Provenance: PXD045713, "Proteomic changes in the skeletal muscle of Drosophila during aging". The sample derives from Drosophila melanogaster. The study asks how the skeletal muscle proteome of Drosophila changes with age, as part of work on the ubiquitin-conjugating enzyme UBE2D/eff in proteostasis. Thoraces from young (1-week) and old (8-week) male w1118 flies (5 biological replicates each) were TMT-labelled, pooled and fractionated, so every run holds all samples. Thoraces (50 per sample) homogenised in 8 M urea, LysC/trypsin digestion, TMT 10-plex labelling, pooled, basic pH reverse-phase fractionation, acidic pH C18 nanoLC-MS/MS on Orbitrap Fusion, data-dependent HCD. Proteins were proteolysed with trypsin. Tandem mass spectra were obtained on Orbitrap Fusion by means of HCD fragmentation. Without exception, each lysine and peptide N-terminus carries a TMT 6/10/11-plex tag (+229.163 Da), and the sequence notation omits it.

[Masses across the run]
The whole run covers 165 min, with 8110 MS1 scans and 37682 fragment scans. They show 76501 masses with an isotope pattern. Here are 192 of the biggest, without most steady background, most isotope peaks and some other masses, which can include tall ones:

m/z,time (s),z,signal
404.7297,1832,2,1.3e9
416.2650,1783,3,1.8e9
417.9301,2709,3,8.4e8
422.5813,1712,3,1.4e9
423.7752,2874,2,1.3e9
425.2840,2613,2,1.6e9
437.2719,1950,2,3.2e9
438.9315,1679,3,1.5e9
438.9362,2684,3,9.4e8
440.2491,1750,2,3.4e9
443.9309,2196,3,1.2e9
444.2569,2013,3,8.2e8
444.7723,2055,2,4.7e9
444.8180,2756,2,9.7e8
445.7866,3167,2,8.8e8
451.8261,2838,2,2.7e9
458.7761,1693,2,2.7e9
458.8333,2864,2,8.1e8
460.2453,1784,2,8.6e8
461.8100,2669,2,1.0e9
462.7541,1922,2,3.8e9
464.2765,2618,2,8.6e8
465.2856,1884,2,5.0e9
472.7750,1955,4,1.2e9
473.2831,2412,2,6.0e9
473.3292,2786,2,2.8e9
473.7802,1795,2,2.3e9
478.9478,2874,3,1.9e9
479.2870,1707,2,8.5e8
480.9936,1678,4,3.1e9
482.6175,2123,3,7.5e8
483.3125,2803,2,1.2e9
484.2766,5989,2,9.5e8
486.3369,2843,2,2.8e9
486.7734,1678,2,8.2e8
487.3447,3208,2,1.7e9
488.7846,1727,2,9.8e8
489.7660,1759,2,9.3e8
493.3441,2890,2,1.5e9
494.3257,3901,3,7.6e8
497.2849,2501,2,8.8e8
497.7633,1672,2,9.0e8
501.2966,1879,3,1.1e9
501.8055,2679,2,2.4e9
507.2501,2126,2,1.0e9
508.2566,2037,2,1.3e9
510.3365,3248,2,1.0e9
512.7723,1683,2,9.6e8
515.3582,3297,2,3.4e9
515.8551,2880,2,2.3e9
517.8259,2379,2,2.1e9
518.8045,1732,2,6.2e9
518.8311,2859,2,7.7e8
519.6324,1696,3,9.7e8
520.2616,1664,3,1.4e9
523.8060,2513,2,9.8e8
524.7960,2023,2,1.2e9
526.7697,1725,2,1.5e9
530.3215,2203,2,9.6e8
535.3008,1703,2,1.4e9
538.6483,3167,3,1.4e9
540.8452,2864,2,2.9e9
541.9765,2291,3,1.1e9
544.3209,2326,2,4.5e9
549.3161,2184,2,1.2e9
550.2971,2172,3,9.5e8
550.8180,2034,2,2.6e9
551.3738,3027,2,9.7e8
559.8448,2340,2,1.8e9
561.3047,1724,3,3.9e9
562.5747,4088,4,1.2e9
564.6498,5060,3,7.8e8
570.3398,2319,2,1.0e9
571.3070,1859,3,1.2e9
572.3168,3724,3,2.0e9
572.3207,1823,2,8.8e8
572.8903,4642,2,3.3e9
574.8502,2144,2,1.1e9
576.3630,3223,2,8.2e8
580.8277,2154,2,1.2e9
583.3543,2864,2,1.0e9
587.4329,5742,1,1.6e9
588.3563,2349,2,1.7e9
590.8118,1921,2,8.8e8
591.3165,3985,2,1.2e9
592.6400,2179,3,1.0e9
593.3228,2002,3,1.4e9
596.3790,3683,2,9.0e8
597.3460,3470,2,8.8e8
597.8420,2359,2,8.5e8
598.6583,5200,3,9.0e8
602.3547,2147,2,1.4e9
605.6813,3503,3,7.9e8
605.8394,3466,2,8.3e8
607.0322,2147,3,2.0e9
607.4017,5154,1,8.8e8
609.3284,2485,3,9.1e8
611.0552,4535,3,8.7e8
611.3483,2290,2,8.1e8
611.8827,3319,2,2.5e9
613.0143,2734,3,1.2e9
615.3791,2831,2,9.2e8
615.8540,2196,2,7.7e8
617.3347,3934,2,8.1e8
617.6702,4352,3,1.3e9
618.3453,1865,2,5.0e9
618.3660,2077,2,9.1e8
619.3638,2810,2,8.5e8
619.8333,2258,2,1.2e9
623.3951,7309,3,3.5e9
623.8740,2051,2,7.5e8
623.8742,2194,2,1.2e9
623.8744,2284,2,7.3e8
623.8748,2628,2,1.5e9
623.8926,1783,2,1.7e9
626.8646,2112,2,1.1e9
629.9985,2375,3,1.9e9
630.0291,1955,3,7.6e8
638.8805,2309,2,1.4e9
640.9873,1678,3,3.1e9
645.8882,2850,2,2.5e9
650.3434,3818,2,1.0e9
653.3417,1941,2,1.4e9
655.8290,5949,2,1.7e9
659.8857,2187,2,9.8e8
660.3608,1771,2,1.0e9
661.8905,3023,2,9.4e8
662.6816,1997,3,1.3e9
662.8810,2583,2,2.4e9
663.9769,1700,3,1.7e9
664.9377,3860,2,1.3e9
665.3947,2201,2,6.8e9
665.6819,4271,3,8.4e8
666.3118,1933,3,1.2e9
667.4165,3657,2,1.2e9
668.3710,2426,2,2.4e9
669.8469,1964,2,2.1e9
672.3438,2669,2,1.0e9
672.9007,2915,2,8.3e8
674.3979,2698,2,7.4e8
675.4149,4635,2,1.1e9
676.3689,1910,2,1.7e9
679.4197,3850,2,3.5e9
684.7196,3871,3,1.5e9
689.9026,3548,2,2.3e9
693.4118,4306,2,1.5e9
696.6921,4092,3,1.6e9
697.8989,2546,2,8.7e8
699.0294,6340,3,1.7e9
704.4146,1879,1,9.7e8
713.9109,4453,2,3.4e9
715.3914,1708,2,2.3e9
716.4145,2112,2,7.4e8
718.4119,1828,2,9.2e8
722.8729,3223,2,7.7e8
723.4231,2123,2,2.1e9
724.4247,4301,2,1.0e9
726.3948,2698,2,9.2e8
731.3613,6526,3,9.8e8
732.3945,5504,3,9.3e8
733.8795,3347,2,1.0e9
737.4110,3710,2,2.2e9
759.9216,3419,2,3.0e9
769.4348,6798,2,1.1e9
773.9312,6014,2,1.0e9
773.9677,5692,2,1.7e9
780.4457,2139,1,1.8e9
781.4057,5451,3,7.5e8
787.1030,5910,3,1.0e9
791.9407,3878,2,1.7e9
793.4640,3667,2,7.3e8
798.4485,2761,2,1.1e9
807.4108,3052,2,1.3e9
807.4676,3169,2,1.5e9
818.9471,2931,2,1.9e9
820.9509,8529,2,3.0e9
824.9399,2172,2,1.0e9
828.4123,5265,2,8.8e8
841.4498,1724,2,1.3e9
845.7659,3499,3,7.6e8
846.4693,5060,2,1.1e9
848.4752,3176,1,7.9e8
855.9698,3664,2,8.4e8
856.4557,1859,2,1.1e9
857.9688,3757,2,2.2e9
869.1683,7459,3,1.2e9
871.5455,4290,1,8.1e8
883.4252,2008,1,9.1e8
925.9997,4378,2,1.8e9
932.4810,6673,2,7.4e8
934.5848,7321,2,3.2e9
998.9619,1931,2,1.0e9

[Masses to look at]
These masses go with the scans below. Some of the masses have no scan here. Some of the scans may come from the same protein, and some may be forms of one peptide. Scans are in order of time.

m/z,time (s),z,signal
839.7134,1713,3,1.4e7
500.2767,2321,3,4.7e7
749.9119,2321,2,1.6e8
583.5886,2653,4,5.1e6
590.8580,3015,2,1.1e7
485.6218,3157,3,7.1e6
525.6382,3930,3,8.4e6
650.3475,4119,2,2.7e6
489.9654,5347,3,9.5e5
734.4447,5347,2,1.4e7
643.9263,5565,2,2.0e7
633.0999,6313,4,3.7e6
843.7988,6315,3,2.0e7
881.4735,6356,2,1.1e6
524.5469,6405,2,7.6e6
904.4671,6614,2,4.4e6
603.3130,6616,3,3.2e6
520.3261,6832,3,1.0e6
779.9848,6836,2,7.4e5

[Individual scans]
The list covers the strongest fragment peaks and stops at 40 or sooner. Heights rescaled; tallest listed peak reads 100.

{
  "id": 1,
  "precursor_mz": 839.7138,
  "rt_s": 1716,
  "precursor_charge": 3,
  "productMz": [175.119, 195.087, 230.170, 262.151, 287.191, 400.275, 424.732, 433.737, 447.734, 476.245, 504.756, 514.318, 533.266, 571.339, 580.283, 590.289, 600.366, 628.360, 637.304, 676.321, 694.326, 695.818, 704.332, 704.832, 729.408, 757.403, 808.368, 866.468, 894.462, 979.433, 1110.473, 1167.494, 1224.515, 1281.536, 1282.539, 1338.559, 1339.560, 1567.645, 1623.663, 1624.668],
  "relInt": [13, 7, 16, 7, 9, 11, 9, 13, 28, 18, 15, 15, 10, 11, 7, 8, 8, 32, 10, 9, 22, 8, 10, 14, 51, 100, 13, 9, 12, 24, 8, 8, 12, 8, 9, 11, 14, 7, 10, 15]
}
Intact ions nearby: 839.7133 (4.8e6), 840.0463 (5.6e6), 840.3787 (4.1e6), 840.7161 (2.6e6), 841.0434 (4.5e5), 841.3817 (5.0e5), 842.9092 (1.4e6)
Candidates, best first:
1) GLNGGEHGGGNGGGGMGNNGGGNFSR, probability 99%
From: Glorund, isoform D (glo, A0ACD4DAT6)
Fragment matches: [(175.119, "y1"), (195.087, "int(HG)"), (230.170, "whole tag"), (262.151, "y2"), (287.191, "b1"), (400.275, "b2"), (447.734, "b7^2"), (476.245, "b8^2"), (504.756, "b9^2"), (514.318, "b3"), (533.266, "b10^2"), (571.339, "b4"), (580.283, "y5"), (590.289, "b11^2"), (600.366, "a5"), (628.360, "b5"), (637.304, "y6"), (676.321, "y7-H2O"), (694.326, "y7"), (695.818, "b15-NH3^2"), (704.332, "b15^2"), (704.832, "b15^2 isotope"), (729.408, "a6"), (757.403, "b6"), (808.368, "y8"), (866.468, "a7"), (894.462, "b7"), (979.433, "y10"), (1110.473, "y11"), (1167.494, "y12"), (1224.515, "y13"), (1281.536, "y14"), (1282.539, "y14 isotope"), (1338.559, "y15"), (1339.560, "y15 isotope"), (1623.663, "y19"), (1624.668, "y19 isotope")]

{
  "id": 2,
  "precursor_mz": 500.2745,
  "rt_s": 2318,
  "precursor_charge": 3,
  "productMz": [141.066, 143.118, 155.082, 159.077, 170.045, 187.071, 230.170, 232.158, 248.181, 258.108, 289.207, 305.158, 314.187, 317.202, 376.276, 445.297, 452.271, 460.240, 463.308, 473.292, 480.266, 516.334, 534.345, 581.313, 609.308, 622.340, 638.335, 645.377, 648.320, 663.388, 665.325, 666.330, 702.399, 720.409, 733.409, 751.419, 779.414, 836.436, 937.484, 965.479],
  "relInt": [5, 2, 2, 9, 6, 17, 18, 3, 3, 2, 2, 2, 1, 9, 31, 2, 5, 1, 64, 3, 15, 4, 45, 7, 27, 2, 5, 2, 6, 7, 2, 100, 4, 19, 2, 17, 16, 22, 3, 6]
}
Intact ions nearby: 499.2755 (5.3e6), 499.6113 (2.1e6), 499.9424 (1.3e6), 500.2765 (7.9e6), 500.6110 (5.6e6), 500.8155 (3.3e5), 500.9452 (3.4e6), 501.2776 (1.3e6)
Candidates, best first:
1) SYEGIGEASK, probability 99%
From: Transmembrane emp24 domain-containing protein bai (bai, Q8SXY6)
Fragment matches: [(141.066, "int(AS-H2O)"), (159.077, "int(AS)"), (187.071, "int(EG)"), (230.170, "whole tag"), (232.158, "y2^2"), (258.108, "int(GEA)"), (289.207, "a1"), (317.202, "b1"), (376.276, "y1"), (445.297, "y2-H2O"), (452.271, "a2"), (463.308, "y2"), (480.266, "b2"), (516.334, "y3-H2O"), (534.345, "y3"), (581.313, "a3"), (609.308, "b3"), (638.335, "a4"), (645.377, "y4-H2O"), (648.320, "b4-H2O"), (663.388, "y4"), (666.330, "b4"), (702.399, "y5-H2O"), (720.409, "y5"), (751.419, "a5"), (779.414, "b5"), (836.436, "b6"), (937.484, "a7"), (965.479, "b7")]

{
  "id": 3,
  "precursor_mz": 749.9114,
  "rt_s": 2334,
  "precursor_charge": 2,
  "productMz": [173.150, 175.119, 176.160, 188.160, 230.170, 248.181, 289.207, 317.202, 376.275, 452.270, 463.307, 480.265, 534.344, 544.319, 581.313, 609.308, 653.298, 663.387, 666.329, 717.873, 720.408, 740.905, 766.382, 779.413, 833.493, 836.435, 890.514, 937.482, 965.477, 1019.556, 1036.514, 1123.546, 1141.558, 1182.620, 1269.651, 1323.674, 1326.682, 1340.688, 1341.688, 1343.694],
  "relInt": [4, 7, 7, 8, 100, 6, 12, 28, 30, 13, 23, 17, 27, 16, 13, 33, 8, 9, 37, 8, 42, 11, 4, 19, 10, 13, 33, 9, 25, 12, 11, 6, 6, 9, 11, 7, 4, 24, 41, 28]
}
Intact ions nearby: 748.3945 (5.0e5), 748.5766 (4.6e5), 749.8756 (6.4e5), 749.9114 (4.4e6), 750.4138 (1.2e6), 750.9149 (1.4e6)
Same neutral mass as scan 2, in a different charge state and at about the same time. Shared peaks include that scan's b5, b6, b7, y1, y2, y3, y4 and y5.
Candidates, best first:
1) SYEGIGEASK, probability 99%
From: Transmembrane emp24 domain-containing protein bai (bai, Q8SXY6)
Fragment matches: [(230.170, "whole tag"), (289.207, "a1"), (317.202, "b1"), (376.275, "y1"), (452.270, "a2"), (463.307, "y2"), (480.265, "b2"), (534.344, "y3"), (581.313, "a3"), (609.308, "b3"), (663.387, "y4"), (666.329, "b4"), (720.408, "y5"), (740.905, "precursor-H2O^2"), (779.413, "b5"), (833.493, "y6"), (836.435, "b6"), (890.514, "y7"), (937.482, "a7"), (965.477, "b7"), (1019.556, "y8"), (1036.514, "b8"), (1123.546, "b9"), (1182.620, "y9")]

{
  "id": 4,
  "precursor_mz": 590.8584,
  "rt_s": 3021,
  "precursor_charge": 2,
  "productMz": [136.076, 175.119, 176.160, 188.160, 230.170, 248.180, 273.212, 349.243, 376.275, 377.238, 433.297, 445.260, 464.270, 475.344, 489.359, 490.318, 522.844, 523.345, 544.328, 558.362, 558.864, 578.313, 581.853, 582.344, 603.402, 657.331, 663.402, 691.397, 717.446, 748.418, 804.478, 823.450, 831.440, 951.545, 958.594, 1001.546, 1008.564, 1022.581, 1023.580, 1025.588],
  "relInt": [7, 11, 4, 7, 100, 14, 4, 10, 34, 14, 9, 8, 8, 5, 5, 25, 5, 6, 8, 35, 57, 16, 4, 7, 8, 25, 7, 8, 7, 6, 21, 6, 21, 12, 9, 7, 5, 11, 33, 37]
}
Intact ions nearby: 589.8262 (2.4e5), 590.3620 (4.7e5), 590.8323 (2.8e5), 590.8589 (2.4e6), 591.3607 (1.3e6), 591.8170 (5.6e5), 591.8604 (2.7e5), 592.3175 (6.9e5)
Candidates, best first:
1) FSNLGGK, probability 99%
From: ATP-dependent zinc metalloprotease YME1L (YME1L, F3YDF1)
Fragment matches: [(230.170, "whole tag"), (349.243, "a1"), (376.275, "y1"), (377.238, "b1"), (433.297, "y2"), (464.270, "b2"), (490.318, "y3"), (578.313, "b3"), (581.853, "precursor-H2O^2"), (582.344, "precursor-NH3^2"), (603.402, "y4"), (663.402, "a4"), (691.397, "b4"), (717.446, "y5"), (748.418, "b5"), (804.478, "y6")]

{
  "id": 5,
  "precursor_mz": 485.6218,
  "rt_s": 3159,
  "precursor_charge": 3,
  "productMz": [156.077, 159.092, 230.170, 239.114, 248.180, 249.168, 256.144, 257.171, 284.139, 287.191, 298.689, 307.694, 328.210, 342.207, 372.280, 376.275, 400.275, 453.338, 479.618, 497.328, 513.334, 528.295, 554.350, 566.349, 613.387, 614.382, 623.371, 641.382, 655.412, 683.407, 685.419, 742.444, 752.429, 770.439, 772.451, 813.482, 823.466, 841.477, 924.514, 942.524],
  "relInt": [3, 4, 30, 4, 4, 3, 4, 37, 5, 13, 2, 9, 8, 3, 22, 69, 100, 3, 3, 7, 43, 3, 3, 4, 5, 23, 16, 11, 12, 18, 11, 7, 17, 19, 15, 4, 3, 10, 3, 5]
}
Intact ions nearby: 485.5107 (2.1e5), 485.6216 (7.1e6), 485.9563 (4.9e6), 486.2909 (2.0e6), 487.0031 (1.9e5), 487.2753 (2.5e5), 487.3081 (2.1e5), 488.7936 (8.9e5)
Candidates, best first:
1) GLPWSATHK, probability 99%
From: Glorund, isoform D (glo, A0ACD4DAT6)
Fragment matches: [(159.092, "immonium W"), (230.170, "whole tag"), (239.114, "int(TH)"), (256.144, "int(PW-CO)"), (257.171, "y2^2"), (284.139, "int(PW)"), (287.191, "b1"), (298.689, "y3-H2O^2"), (307.694, "y3^2"), (372.280, "a2"), (376.275, "y1"), (400.275, "b2"), (479.618, "precursor-H2O^3"), (497.328, "b3"), (513.334, "y2"), (528.295, "y7^2"), (614.382, "y3"), (655.412, "a4"), (683.407, "b4"), (685.419, "y4"), (742.444, "a5"), (752.429, "b5-H2O"), (770.439, "b5"), (772.451, "y5"), (813.482, "a6"), (823.466, "b6-H2O"), (841.477, "b6"), (924.514, "b7-H2O"), (942.524, "b7")]

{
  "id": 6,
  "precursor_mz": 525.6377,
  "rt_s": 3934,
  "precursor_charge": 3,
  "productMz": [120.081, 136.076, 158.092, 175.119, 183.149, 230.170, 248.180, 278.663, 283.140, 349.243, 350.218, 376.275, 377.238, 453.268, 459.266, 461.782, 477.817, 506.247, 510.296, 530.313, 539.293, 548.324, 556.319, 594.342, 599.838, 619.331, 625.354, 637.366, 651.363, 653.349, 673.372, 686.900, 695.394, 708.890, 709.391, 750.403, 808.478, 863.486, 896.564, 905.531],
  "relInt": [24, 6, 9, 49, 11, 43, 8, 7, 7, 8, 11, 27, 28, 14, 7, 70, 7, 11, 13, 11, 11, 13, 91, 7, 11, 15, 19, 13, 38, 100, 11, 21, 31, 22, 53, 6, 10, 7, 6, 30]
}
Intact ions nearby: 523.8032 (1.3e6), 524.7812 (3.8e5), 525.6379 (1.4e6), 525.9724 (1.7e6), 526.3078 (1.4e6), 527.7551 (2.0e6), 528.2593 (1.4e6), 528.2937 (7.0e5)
Candidates, best first:
1) FFEPIRPANVR, probability 99%
From: Glorund, isoform D (glo, A0ACD4DAT6)
Fragment matches: [(120.081, "immonium F"), (158.092, "y1-NH3"), (175.119, "y1"), (230.170, "whole tag"), (278.663, "y5^2"), (283.140, "int(PAN)"), (349.243, "a1"), (377.238, "b1"), (453.268, "y8-NH3^2"), (459.266, "y4"), (461.782, "y8^2"), (510.296, "b6^2"), (539.293, "y5-NH3"), (556.319, "y5"), (594.342, "b8^2"), (599.838, "y10^2"), (625.354, "a3"), (651.363, "b9^2"), (653.349, "b3"), (695.394, "y6-NH3"), (750.403, "b4"), (808.478, "y7-NH3"), (863.486, "b5"), (905.531, "y8-NH3")]

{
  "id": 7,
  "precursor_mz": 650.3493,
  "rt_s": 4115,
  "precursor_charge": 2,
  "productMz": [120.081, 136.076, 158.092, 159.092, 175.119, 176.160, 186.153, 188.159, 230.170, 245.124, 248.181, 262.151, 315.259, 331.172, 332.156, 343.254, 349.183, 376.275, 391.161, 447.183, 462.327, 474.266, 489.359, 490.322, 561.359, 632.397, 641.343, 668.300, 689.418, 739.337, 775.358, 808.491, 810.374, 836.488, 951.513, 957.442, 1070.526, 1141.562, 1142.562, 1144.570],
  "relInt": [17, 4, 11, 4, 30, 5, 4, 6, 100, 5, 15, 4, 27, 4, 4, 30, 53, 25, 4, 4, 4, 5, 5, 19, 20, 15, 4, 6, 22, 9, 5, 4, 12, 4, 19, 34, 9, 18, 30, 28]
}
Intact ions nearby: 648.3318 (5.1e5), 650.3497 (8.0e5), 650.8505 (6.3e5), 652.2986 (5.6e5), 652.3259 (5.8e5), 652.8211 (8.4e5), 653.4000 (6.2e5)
Candidates, best first:
1) IFAAGFDSSR, probability 99%
From: Protein pellino (Pli, O77237)
Fragment matches: [(120.081, "immonium F"), (158.092, "y1-NH3"), (175.119, "y1"), (230.170, "whole tag"), (245.124, "y2-NH3"), (262.151, "y2"), (315.259, "a1"), (331.172, "y3-H2O"), (332.156, "y3-NH3"), (343.254, "b1"), (349.183, "y3"), (391.161, "int(AGFD)"), (447.183, "y4-NH3"), (462.327, "a2"), (490.322, "b2"), (561.359, "b3"), (632.397, "b4"), (641.343, "precursor-H2O^2"), (668.300, "y6"), (689.418, "b5"), (739.337, "y7"), (808.491, "a6"), (810.374, "y8"), (836.488, "b6"), (951.513, "b7"), (957.442, "y9")]

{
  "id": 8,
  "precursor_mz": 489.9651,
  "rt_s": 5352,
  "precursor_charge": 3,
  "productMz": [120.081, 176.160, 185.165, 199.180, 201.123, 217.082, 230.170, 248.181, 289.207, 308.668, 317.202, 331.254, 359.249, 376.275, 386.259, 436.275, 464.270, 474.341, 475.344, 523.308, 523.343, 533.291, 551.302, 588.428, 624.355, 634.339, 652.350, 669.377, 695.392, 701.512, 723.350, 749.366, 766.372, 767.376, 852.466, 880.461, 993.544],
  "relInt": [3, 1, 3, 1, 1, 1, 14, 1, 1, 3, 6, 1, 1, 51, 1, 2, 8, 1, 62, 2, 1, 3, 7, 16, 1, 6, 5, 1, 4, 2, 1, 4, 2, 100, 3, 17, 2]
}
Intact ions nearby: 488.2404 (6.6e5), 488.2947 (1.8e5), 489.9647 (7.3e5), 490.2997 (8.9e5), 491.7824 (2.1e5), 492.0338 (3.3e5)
Candidates, best first:
1) SFSTDLLVK, probability 99%
From: Probable citrate synthase, mitochondrial (Cs1, Q9W401)
Fragment matches: [(120.081, "immonium F"), (217.082, "int(TD)"), (230.170, "whole tag"), (289.207, "a1"), (317.202, "b1"), (359.249, "y1-NH3"), (376.275, "y1"), (436.275, "a2"), (464.270, "b2"), (475.344, "y2"), (523.308, "a3"), (533.291, "b3-H2O"), (551.302, "b3"), (588.428, "y3"), (624.355, "a4"), (634.339, "b4-H2O"), (652.350, "b4"), (701.512, "y4"), (749.366, "b5-H2O"), (767.376, "b5"), (852.466, "a6"), (880.461, "b6"), (993.544, "b7")]

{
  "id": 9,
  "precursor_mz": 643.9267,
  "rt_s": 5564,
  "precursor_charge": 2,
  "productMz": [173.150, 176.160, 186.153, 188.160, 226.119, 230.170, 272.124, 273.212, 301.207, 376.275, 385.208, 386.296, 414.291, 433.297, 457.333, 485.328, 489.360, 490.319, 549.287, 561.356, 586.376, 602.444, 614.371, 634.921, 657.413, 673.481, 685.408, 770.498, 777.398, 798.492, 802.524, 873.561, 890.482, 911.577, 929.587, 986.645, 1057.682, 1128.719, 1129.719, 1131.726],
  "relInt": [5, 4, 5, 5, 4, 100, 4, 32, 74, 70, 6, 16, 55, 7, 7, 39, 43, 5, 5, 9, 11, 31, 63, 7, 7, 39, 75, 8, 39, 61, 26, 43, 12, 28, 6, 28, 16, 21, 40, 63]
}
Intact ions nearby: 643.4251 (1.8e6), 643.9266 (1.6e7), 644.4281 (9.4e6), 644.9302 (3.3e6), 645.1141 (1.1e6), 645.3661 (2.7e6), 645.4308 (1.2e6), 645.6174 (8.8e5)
Candidates, best first:
1) ALAEALLK, probability 99%
From: ATP-dependent zinc metalloprotease YME1L (YME1L, F3YDF1)
Fragment matches: [(230.170, "whole tag"), (272.124, "int(AEA)"), (273.212, "a1"), (301.207, "b1"), (376.275, "y1"), (385.208, "int(LAEA)"), (386.296, "a2"), (414.291, "b2"), (457.333, "a3"), (485.328, "b3"), (489.360, "y2"), (586.376, "a4"), (602.444, "y3"), (614.371, "b4"), (634.921, "precursor-H2O^2"), (657.413, "a5"), (673.481, "y4"), (685.408, "b5"), (770.498, "a6"), (798.492, "b6"), (802.524, "y5"), (873.561, "y6"), (911.577, "b7"), (986.645, "y7")]

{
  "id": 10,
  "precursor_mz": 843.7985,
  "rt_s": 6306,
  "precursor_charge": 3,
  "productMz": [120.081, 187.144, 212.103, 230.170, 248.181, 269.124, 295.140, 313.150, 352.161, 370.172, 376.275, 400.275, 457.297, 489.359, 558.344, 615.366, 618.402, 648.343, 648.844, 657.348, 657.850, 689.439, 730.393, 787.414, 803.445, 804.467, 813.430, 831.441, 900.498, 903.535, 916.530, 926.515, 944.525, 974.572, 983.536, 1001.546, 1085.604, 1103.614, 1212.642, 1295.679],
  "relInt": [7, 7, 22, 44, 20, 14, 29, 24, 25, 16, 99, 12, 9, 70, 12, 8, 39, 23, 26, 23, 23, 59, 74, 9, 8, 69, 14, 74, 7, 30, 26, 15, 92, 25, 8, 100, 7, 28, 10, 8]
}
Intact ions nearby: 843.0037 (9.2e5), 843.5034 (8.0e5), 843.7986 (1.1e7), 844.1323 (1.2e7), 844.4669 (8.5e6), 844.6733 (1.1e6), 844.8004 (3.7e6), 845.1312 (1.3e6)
Candidates, best first:
1) GLGTGDTLGPNTIEAVDAEIK, probability 99%
From: ATP-dependent zinc metalloprotease YME1L (YME1L, F3YDF1)
Fragment matches: [(212.103, "int(PN)"), (230.170, "whole tag"), (269.124, "int(GPN)"), (295.140, "int(PNT-H2O)"), (313.150, "int(PNT)"), (370.172, "int(GPNT)"), (376.275, "y1"), (400.275, "b2"), (457.297, "b3"), (489.359, "y2"), (558.344, "b4"), (615.366, "b5"), (618.402, "y3"), (689.439, "y4"), (730.393, "b6"), (803.445, "a7"), (804.467, "y5"), (813.430, "b7-H2O"), (831.441, "b7"), (900.498, "y15^2"), (903.535, "y6"), (916.530, "a8"), (926.515, "b8-H2O"), (944.525, "b8"), (974.572, "y7"), (983.536, "b9-H2O"), (1001.546, "b9"), (1085.604, "y8-H2O"), (1103.614, "y8"), (1212.642, "b11"), (1295.679, "b12-H2O")]

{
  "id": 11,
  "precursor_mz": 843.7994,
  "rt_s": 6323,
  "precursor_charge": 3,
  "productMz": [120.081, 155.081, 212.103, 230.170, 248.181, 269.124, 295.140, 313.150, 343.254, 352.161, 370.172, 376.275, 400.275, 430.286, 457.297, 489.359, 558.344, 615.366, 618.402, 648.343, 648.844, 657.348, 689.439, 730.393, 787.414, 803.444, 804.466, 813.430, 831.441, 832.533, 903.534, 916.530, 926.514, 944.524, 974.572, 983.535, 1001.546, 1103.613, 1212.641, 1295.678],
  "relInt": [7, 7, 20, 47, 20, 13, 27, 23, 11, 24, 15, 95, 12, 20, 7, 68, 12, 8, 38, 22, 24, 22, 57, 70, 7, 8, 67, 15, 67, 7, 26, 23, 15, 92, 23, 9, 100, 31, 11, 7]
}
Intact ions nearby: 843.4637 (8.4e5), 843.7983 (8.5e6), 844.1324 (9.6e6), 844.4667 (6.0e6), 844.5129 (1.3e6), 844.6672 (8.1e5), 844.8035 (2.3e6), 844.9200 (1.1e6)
The same precursor as scan 10 and at about the same time. Shared peaks include scan 10's y1, y2, y3, y4, y5, y6, y7 and y8.
Candidates, best first:
1) GLGTGDTLGPNTIEAVDAEIK, probability 99%
From: ATP-dependent zinc metalloprotease YME1L (YME1L, F3YDF1)
Fragment matches: [(155.081, "int(GP)"), (212.103, "int(PN)"), (230.170, "whole tag"), (269.124, "int(GPN)"), (295.140, "int(PNT-H2O)"), (313.150, "int(PNT)"), (370.172, "int(GPNT)"), (376.275, "y1"), (400.275, "b2"), (457.297, "b3"), (489.359, "y2"), (558.344, "b4"), (615.366, "b5"), (618.402, "y3"), (689.439, "y4"), (730.393, "b6"), (803.444, "a7"), (804.466, "y5"), (813.430, "b7-H2O"), (831.441, "b7"), (903.534, "y6"), (916.530, "a8"), (926.514, "b8-H2O"), (944.524, "b8"), (974.572, "y7"), (983.535, "b9-H2O"), (1001.546, "b9"), (1103.613, "y8"), (1212.641, "b11"), (1295.678, "b12-H2O")]

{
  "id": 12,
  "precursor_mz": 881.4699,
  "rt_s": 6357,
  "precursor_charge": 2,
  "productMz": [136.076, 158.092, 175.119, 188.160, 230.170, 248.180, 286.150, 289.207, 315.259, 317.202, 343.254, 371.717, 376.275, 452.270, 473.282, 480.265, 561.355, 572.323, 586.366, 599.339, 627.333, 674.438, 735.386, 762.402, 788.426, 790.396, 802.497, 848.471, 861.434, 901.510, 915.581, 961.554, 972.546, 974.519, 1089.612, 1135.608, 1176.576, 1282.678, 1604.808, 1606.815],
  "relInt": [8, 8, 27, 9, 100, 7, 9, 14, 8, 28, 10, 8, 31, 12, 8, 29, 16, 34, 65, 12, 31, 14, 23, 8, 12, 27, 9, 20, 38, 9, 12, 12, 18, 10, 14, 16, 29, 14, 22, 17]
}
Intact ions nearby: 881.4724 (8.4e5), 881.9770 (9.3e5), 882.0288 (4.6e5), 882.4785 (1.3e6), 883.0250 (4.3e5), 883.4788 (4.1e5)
Candidates, best first:
1) SYFYAISDIAVGAR, probability 99%
From: Laminin subunit gamma-1 (LanB2, P15215)
Fragment matches: [(136.076, "immonium Y"), (158.092, "y1-NH3"), (175.119, "y1"), (230.170, "whole tag"), (286.150, "y3-NH3"), (289.207, "a1"), (317.202, "b1"), (452.270, "a2"), (473.282, "y5"), (480.265, "b2"), (586.366, "y6"), (599.339, "a3"), (627.333, "b3"), (762.402, "a4"), (788.426, "y8"), (790.396, "b4"), (861.434, "b5"), (901.510, "y9"), (972.546, "y10"), (974.519, "b6"), (1135.608, "y11"), (1176.576, "b8"), (1282.678, "y12")]
Probable second peptide in the scan: LNDYILQLGQK, charge 2, m/z 882.03; its peaks: y1 376.275, y3 561.355, b3 572.323, y4 674.438, b4 735.386, y5 802.497, b5 848.471, y6 915.581, b6 961.554, b7 1089.612

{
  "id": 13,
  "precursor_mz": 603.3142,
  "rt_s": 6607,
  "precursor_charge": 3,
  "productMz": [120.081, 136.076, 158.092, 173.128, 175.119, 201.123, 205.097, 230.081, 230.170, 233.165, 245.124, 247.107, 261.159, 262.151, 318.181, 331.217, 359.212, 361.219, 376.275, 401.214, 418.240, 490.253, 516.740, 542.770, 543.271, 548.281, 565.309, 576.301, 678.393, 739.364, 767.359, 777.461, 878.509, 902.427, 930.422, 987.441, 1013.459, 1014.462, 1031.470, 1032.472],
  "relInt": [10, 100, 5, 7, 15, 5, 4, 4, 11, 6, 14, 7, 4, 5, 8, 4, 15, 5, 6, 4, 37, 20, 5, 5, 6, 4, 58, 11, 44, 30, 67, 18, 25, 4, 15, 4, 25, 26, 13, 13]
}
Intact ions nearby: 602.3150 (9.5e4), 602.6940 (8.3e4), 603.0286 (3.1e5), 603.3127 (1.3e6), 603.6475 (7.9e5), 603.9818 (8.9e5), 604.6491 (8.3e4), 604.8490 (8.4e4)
Candidates, best first:
1) EMNYYTVLFGVSR, probability 99%
From: Probable citrate synthase, mitochondrial (Cs1, Q9W401)
Fragment matches: [(120.081, "immonium F"), (136.076, "immonium Y"), (158.092, "y1-NH3"), (173.128, "int(TV-CO)"), (175.119, "y1"), (201.123, "int(TV)"), (205.097, "int(FG)"), (230.170, "whole tag"), (233.165, "int(LF-CO)"), (245.124, "y2-NH3"), (261.159, "int(LF)"), (262.151, "y2"), (318.181, "int(LFG)"), (331.217, "a1"), (359.212, "b1"), (361.219, "y3"), (401.214, "y4-NH3"), (418.240, "y4"), (490.253, "b2"), (548.281, "y5-NH3"), (565.309, "y5"), (576.301, "a3"), (678.393, "y6"), (739.364, "a4"), (767.359, "b4"), (777.461, "y7"), (878.509, "y8"), (902.427, "a5"), (930.422, "b5"), (1013.459, "b6-H2O"), (1014.462, "b6-H2O isotope"), (1031.470, "b6"), (1032.472, "b6 isotope")]

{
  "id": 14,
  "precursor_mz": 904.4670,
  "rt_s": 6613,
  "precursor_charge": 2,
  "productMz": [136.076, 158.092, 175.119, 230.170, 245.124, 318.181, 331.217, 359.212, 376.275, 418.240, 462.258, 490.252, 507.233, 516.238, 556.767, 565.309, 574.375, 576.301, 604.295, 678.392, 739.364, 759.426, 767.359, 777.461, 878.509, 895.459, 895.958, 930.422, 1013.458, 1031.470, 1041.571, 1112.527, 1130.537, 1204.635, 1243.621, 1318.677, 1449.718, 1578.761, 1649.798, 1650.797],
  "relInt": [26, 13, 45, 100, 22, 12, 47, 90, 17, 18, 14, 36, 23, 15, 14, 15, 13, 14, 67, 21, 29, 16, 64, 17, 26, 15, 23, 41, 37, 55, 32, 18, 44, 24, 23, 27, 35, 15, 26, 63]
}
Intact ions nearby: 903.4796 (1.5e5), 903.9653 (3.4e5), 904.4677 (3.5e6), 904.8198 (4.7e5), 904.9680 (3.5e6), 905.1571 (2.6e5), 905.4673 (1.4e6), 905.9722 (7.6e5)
The same neutral mass as scan 13, at another charge and at about the same time. Recurring here: scan 13's b5, b6, y1, y4, y5, y6, y7 and y8.
Candidates, best first:
1) EMNYYTVLFGVSR, probability 99%
From: Probable citrate synthase, mitochondrial (Cs1, Q9W401)
Fragment matches: [(136.076, "immonium Y"), (158.092, "y1-NH3"), (175.119, "y1"), (230.170, "whole tag"), (245.124, "y2-NH3"), (318.181, "int(LFG)"), (331.217, "a1"), (359.212, "b1"), (418.240, "y4"), (462.258, "a2"), (490.252, "b2"), (565.309, "y5"), (576.301, "a3"), (604.295, "b3"), (678.392, "y6"), (739.364, "a4"), (767.359, "b4"), (777.461, "y7"), (878.509, "y8"), (895.459, "precursor-H2O^2"), (895.958, "precursor-NH3^2"), (930.422, "b5"), (1013.458, "b6-H2O"), (1031.470, "b6"), (1041.571, "y9"), (1112.527, "b7-H2O"), (1130.537, "b7"), (1204.635, "y10"), (1243.621, "b8"), (1318.677, "y11"), (1449.718, "y12")]

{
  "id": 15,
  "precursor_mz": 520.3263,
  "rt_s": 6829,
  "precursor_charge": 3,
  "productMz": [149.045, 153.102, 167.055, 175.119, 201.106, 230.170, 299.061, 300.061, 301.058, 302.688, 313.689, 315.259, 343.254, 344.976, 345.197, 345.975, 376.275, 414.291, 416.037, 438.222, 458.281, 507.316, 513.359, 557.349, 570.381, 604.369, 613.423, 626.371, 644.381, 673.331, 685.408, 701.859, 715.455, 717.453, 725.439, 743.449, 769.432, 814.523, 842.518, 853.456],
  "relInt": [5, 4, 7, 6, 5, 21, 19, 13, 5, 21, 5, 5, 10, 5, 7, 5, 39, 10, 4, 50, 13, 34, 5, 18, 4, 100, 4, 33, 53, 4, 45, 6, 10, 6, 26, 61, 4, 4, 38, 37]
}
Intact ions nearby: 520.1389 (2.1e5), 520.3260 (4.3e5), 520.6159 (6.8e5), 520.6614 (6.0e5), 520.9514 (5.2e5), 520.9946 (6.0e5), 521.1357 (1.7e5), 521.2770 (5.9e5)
Candidates, best first:
1) DLVSVVIPMK, probability 99%
From: GH16847p (Tbc1d8-9, Q9VP46)
Fragment matches: [(230.170, "whole tag"), (302.688, "y3^2"), (345.197, "b1"), (376.275, "y1"), (458.281, "b2"), (507.316, "y2"), (557.349, "b3"), (604.369, "y3"), (626.371, "b4-H2O"), (644.381, "b4"), (715.455, "a5"), (717.453, "y4"), (725.439, "b5-H2O"), (743.449, "b5"), (814.523, "a6"), (842.518, "b6")]

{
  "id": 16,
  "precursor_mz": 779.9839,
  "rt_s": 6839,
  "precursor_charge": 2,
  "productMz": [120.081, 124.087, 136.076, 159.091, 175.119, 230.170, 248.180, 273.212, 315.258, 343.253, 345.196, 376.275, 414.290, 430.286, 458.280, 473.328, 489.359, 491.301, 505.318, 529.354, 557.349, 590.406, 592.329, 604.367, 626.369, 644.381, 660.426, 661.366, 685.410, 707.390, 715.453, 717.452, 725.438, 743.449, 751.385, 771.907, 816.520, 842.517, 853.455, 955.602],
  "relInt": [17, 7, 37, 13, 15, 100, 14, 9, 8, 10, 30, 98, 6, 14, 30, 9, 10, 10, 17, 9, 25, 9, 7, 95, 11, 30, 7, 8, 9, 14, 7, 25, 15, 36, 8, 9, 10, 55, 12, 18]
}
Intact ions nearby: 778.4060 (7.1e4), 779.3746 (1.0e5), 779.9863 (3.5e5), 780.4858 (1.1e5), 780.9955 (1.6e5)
The same neutral mass as scan 15, at another charge and at about the same time. The peaks in common include scan 15's b2, b3, b4, b5, b6, y1, y3 and y4.
Candidates, best first:
1) DLVSVVIPMK, probability 99%
From: GH16847p (Tbc1d8-9, Q9VP46)
Fragment matches: [(230.170, "whole tag"), (345.196, "b1"), (376.275, "y1"), (430.286, "a2"), (458.280, "b2"), (529.354, "a3"), (557.349, "b3"), (604.367, "y3"), (626.369, "b4-H2O"), (644.381, "b4"), (715.453, "a5"), (717.452, "y4"), (725.438, "b5-H2O"), (743.449, "b5"), (816.520, "y5"), (842.517, "b6"), (955.602, "b7")]

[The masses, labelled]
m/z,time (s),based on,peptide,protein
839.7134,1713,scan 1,GLNGGEHGGGNGGGGMGNNGGGNFSR,glo
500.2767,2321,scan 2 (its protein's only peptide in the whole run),SYEGIGEASK,bai (rests on one peptide)
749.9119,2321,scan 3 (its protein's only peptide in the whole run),SYEGIGEASK,bai (rests on one peptide)
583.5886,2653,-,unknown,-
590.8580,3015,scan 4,FSNLGGK,YME1L
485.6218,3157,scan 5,GLPWSATHK,glo
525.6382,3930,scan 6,FFEPIRPANVR,glo
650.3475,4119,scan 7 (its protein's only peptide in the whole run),IFAAGFDSSR,Pli (rests on one peptide)
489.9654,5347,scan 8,SFSTDLLVK,Cs1
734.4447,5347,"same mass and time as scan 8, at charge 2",SFSTDLLVK,Cs1
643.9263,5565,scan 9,ALAEALLK,YME1L
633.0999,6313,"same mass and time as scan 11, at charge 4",GLGTGDTLGPNTIEAVDAEIK,YME1L
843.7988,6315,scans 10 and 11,GLGTGDTLGPNTIEAVDAEIK,YME1L
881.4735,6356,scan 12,SYFYAISDIAVGAR,LanB2
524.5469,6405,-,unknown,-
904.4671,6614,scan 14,EMNYYTVLFGVSR,Cs1
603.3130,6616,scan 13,EMNYYTVLFGVSR,Cs1
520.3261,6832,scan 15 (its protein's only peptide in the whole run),DLVSVVIPMK,Tbc1d8-9 (rests on one peptide)
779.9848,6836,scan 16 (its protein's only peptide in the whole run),DLVSVVIPMK,Tbc1d8-9 (rests on one peptide)

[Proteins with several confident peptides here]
- Scans 1, 5 and 6: 3 peptides of Glorund, isoform D (glo, A0ACD4DAT6). These scans cover residues 55-63, 500-510 and 559-584 of its 586 residues.
- Scans 4, 9, 10 and 11: 3 peptides of ATP-dependent zinc metalloprotease YME1L (YME1L, F3YDF1). These scans cover residues 329-335, 672-692 and 715-722 of its 740 residues.
- Scans 8, 13 and 14: 2 peptides of Probable citrate synthase, mitochondrial (Cs1, Q9W401). These scans cover residues 417-429 and 452-460 of its 464 residues.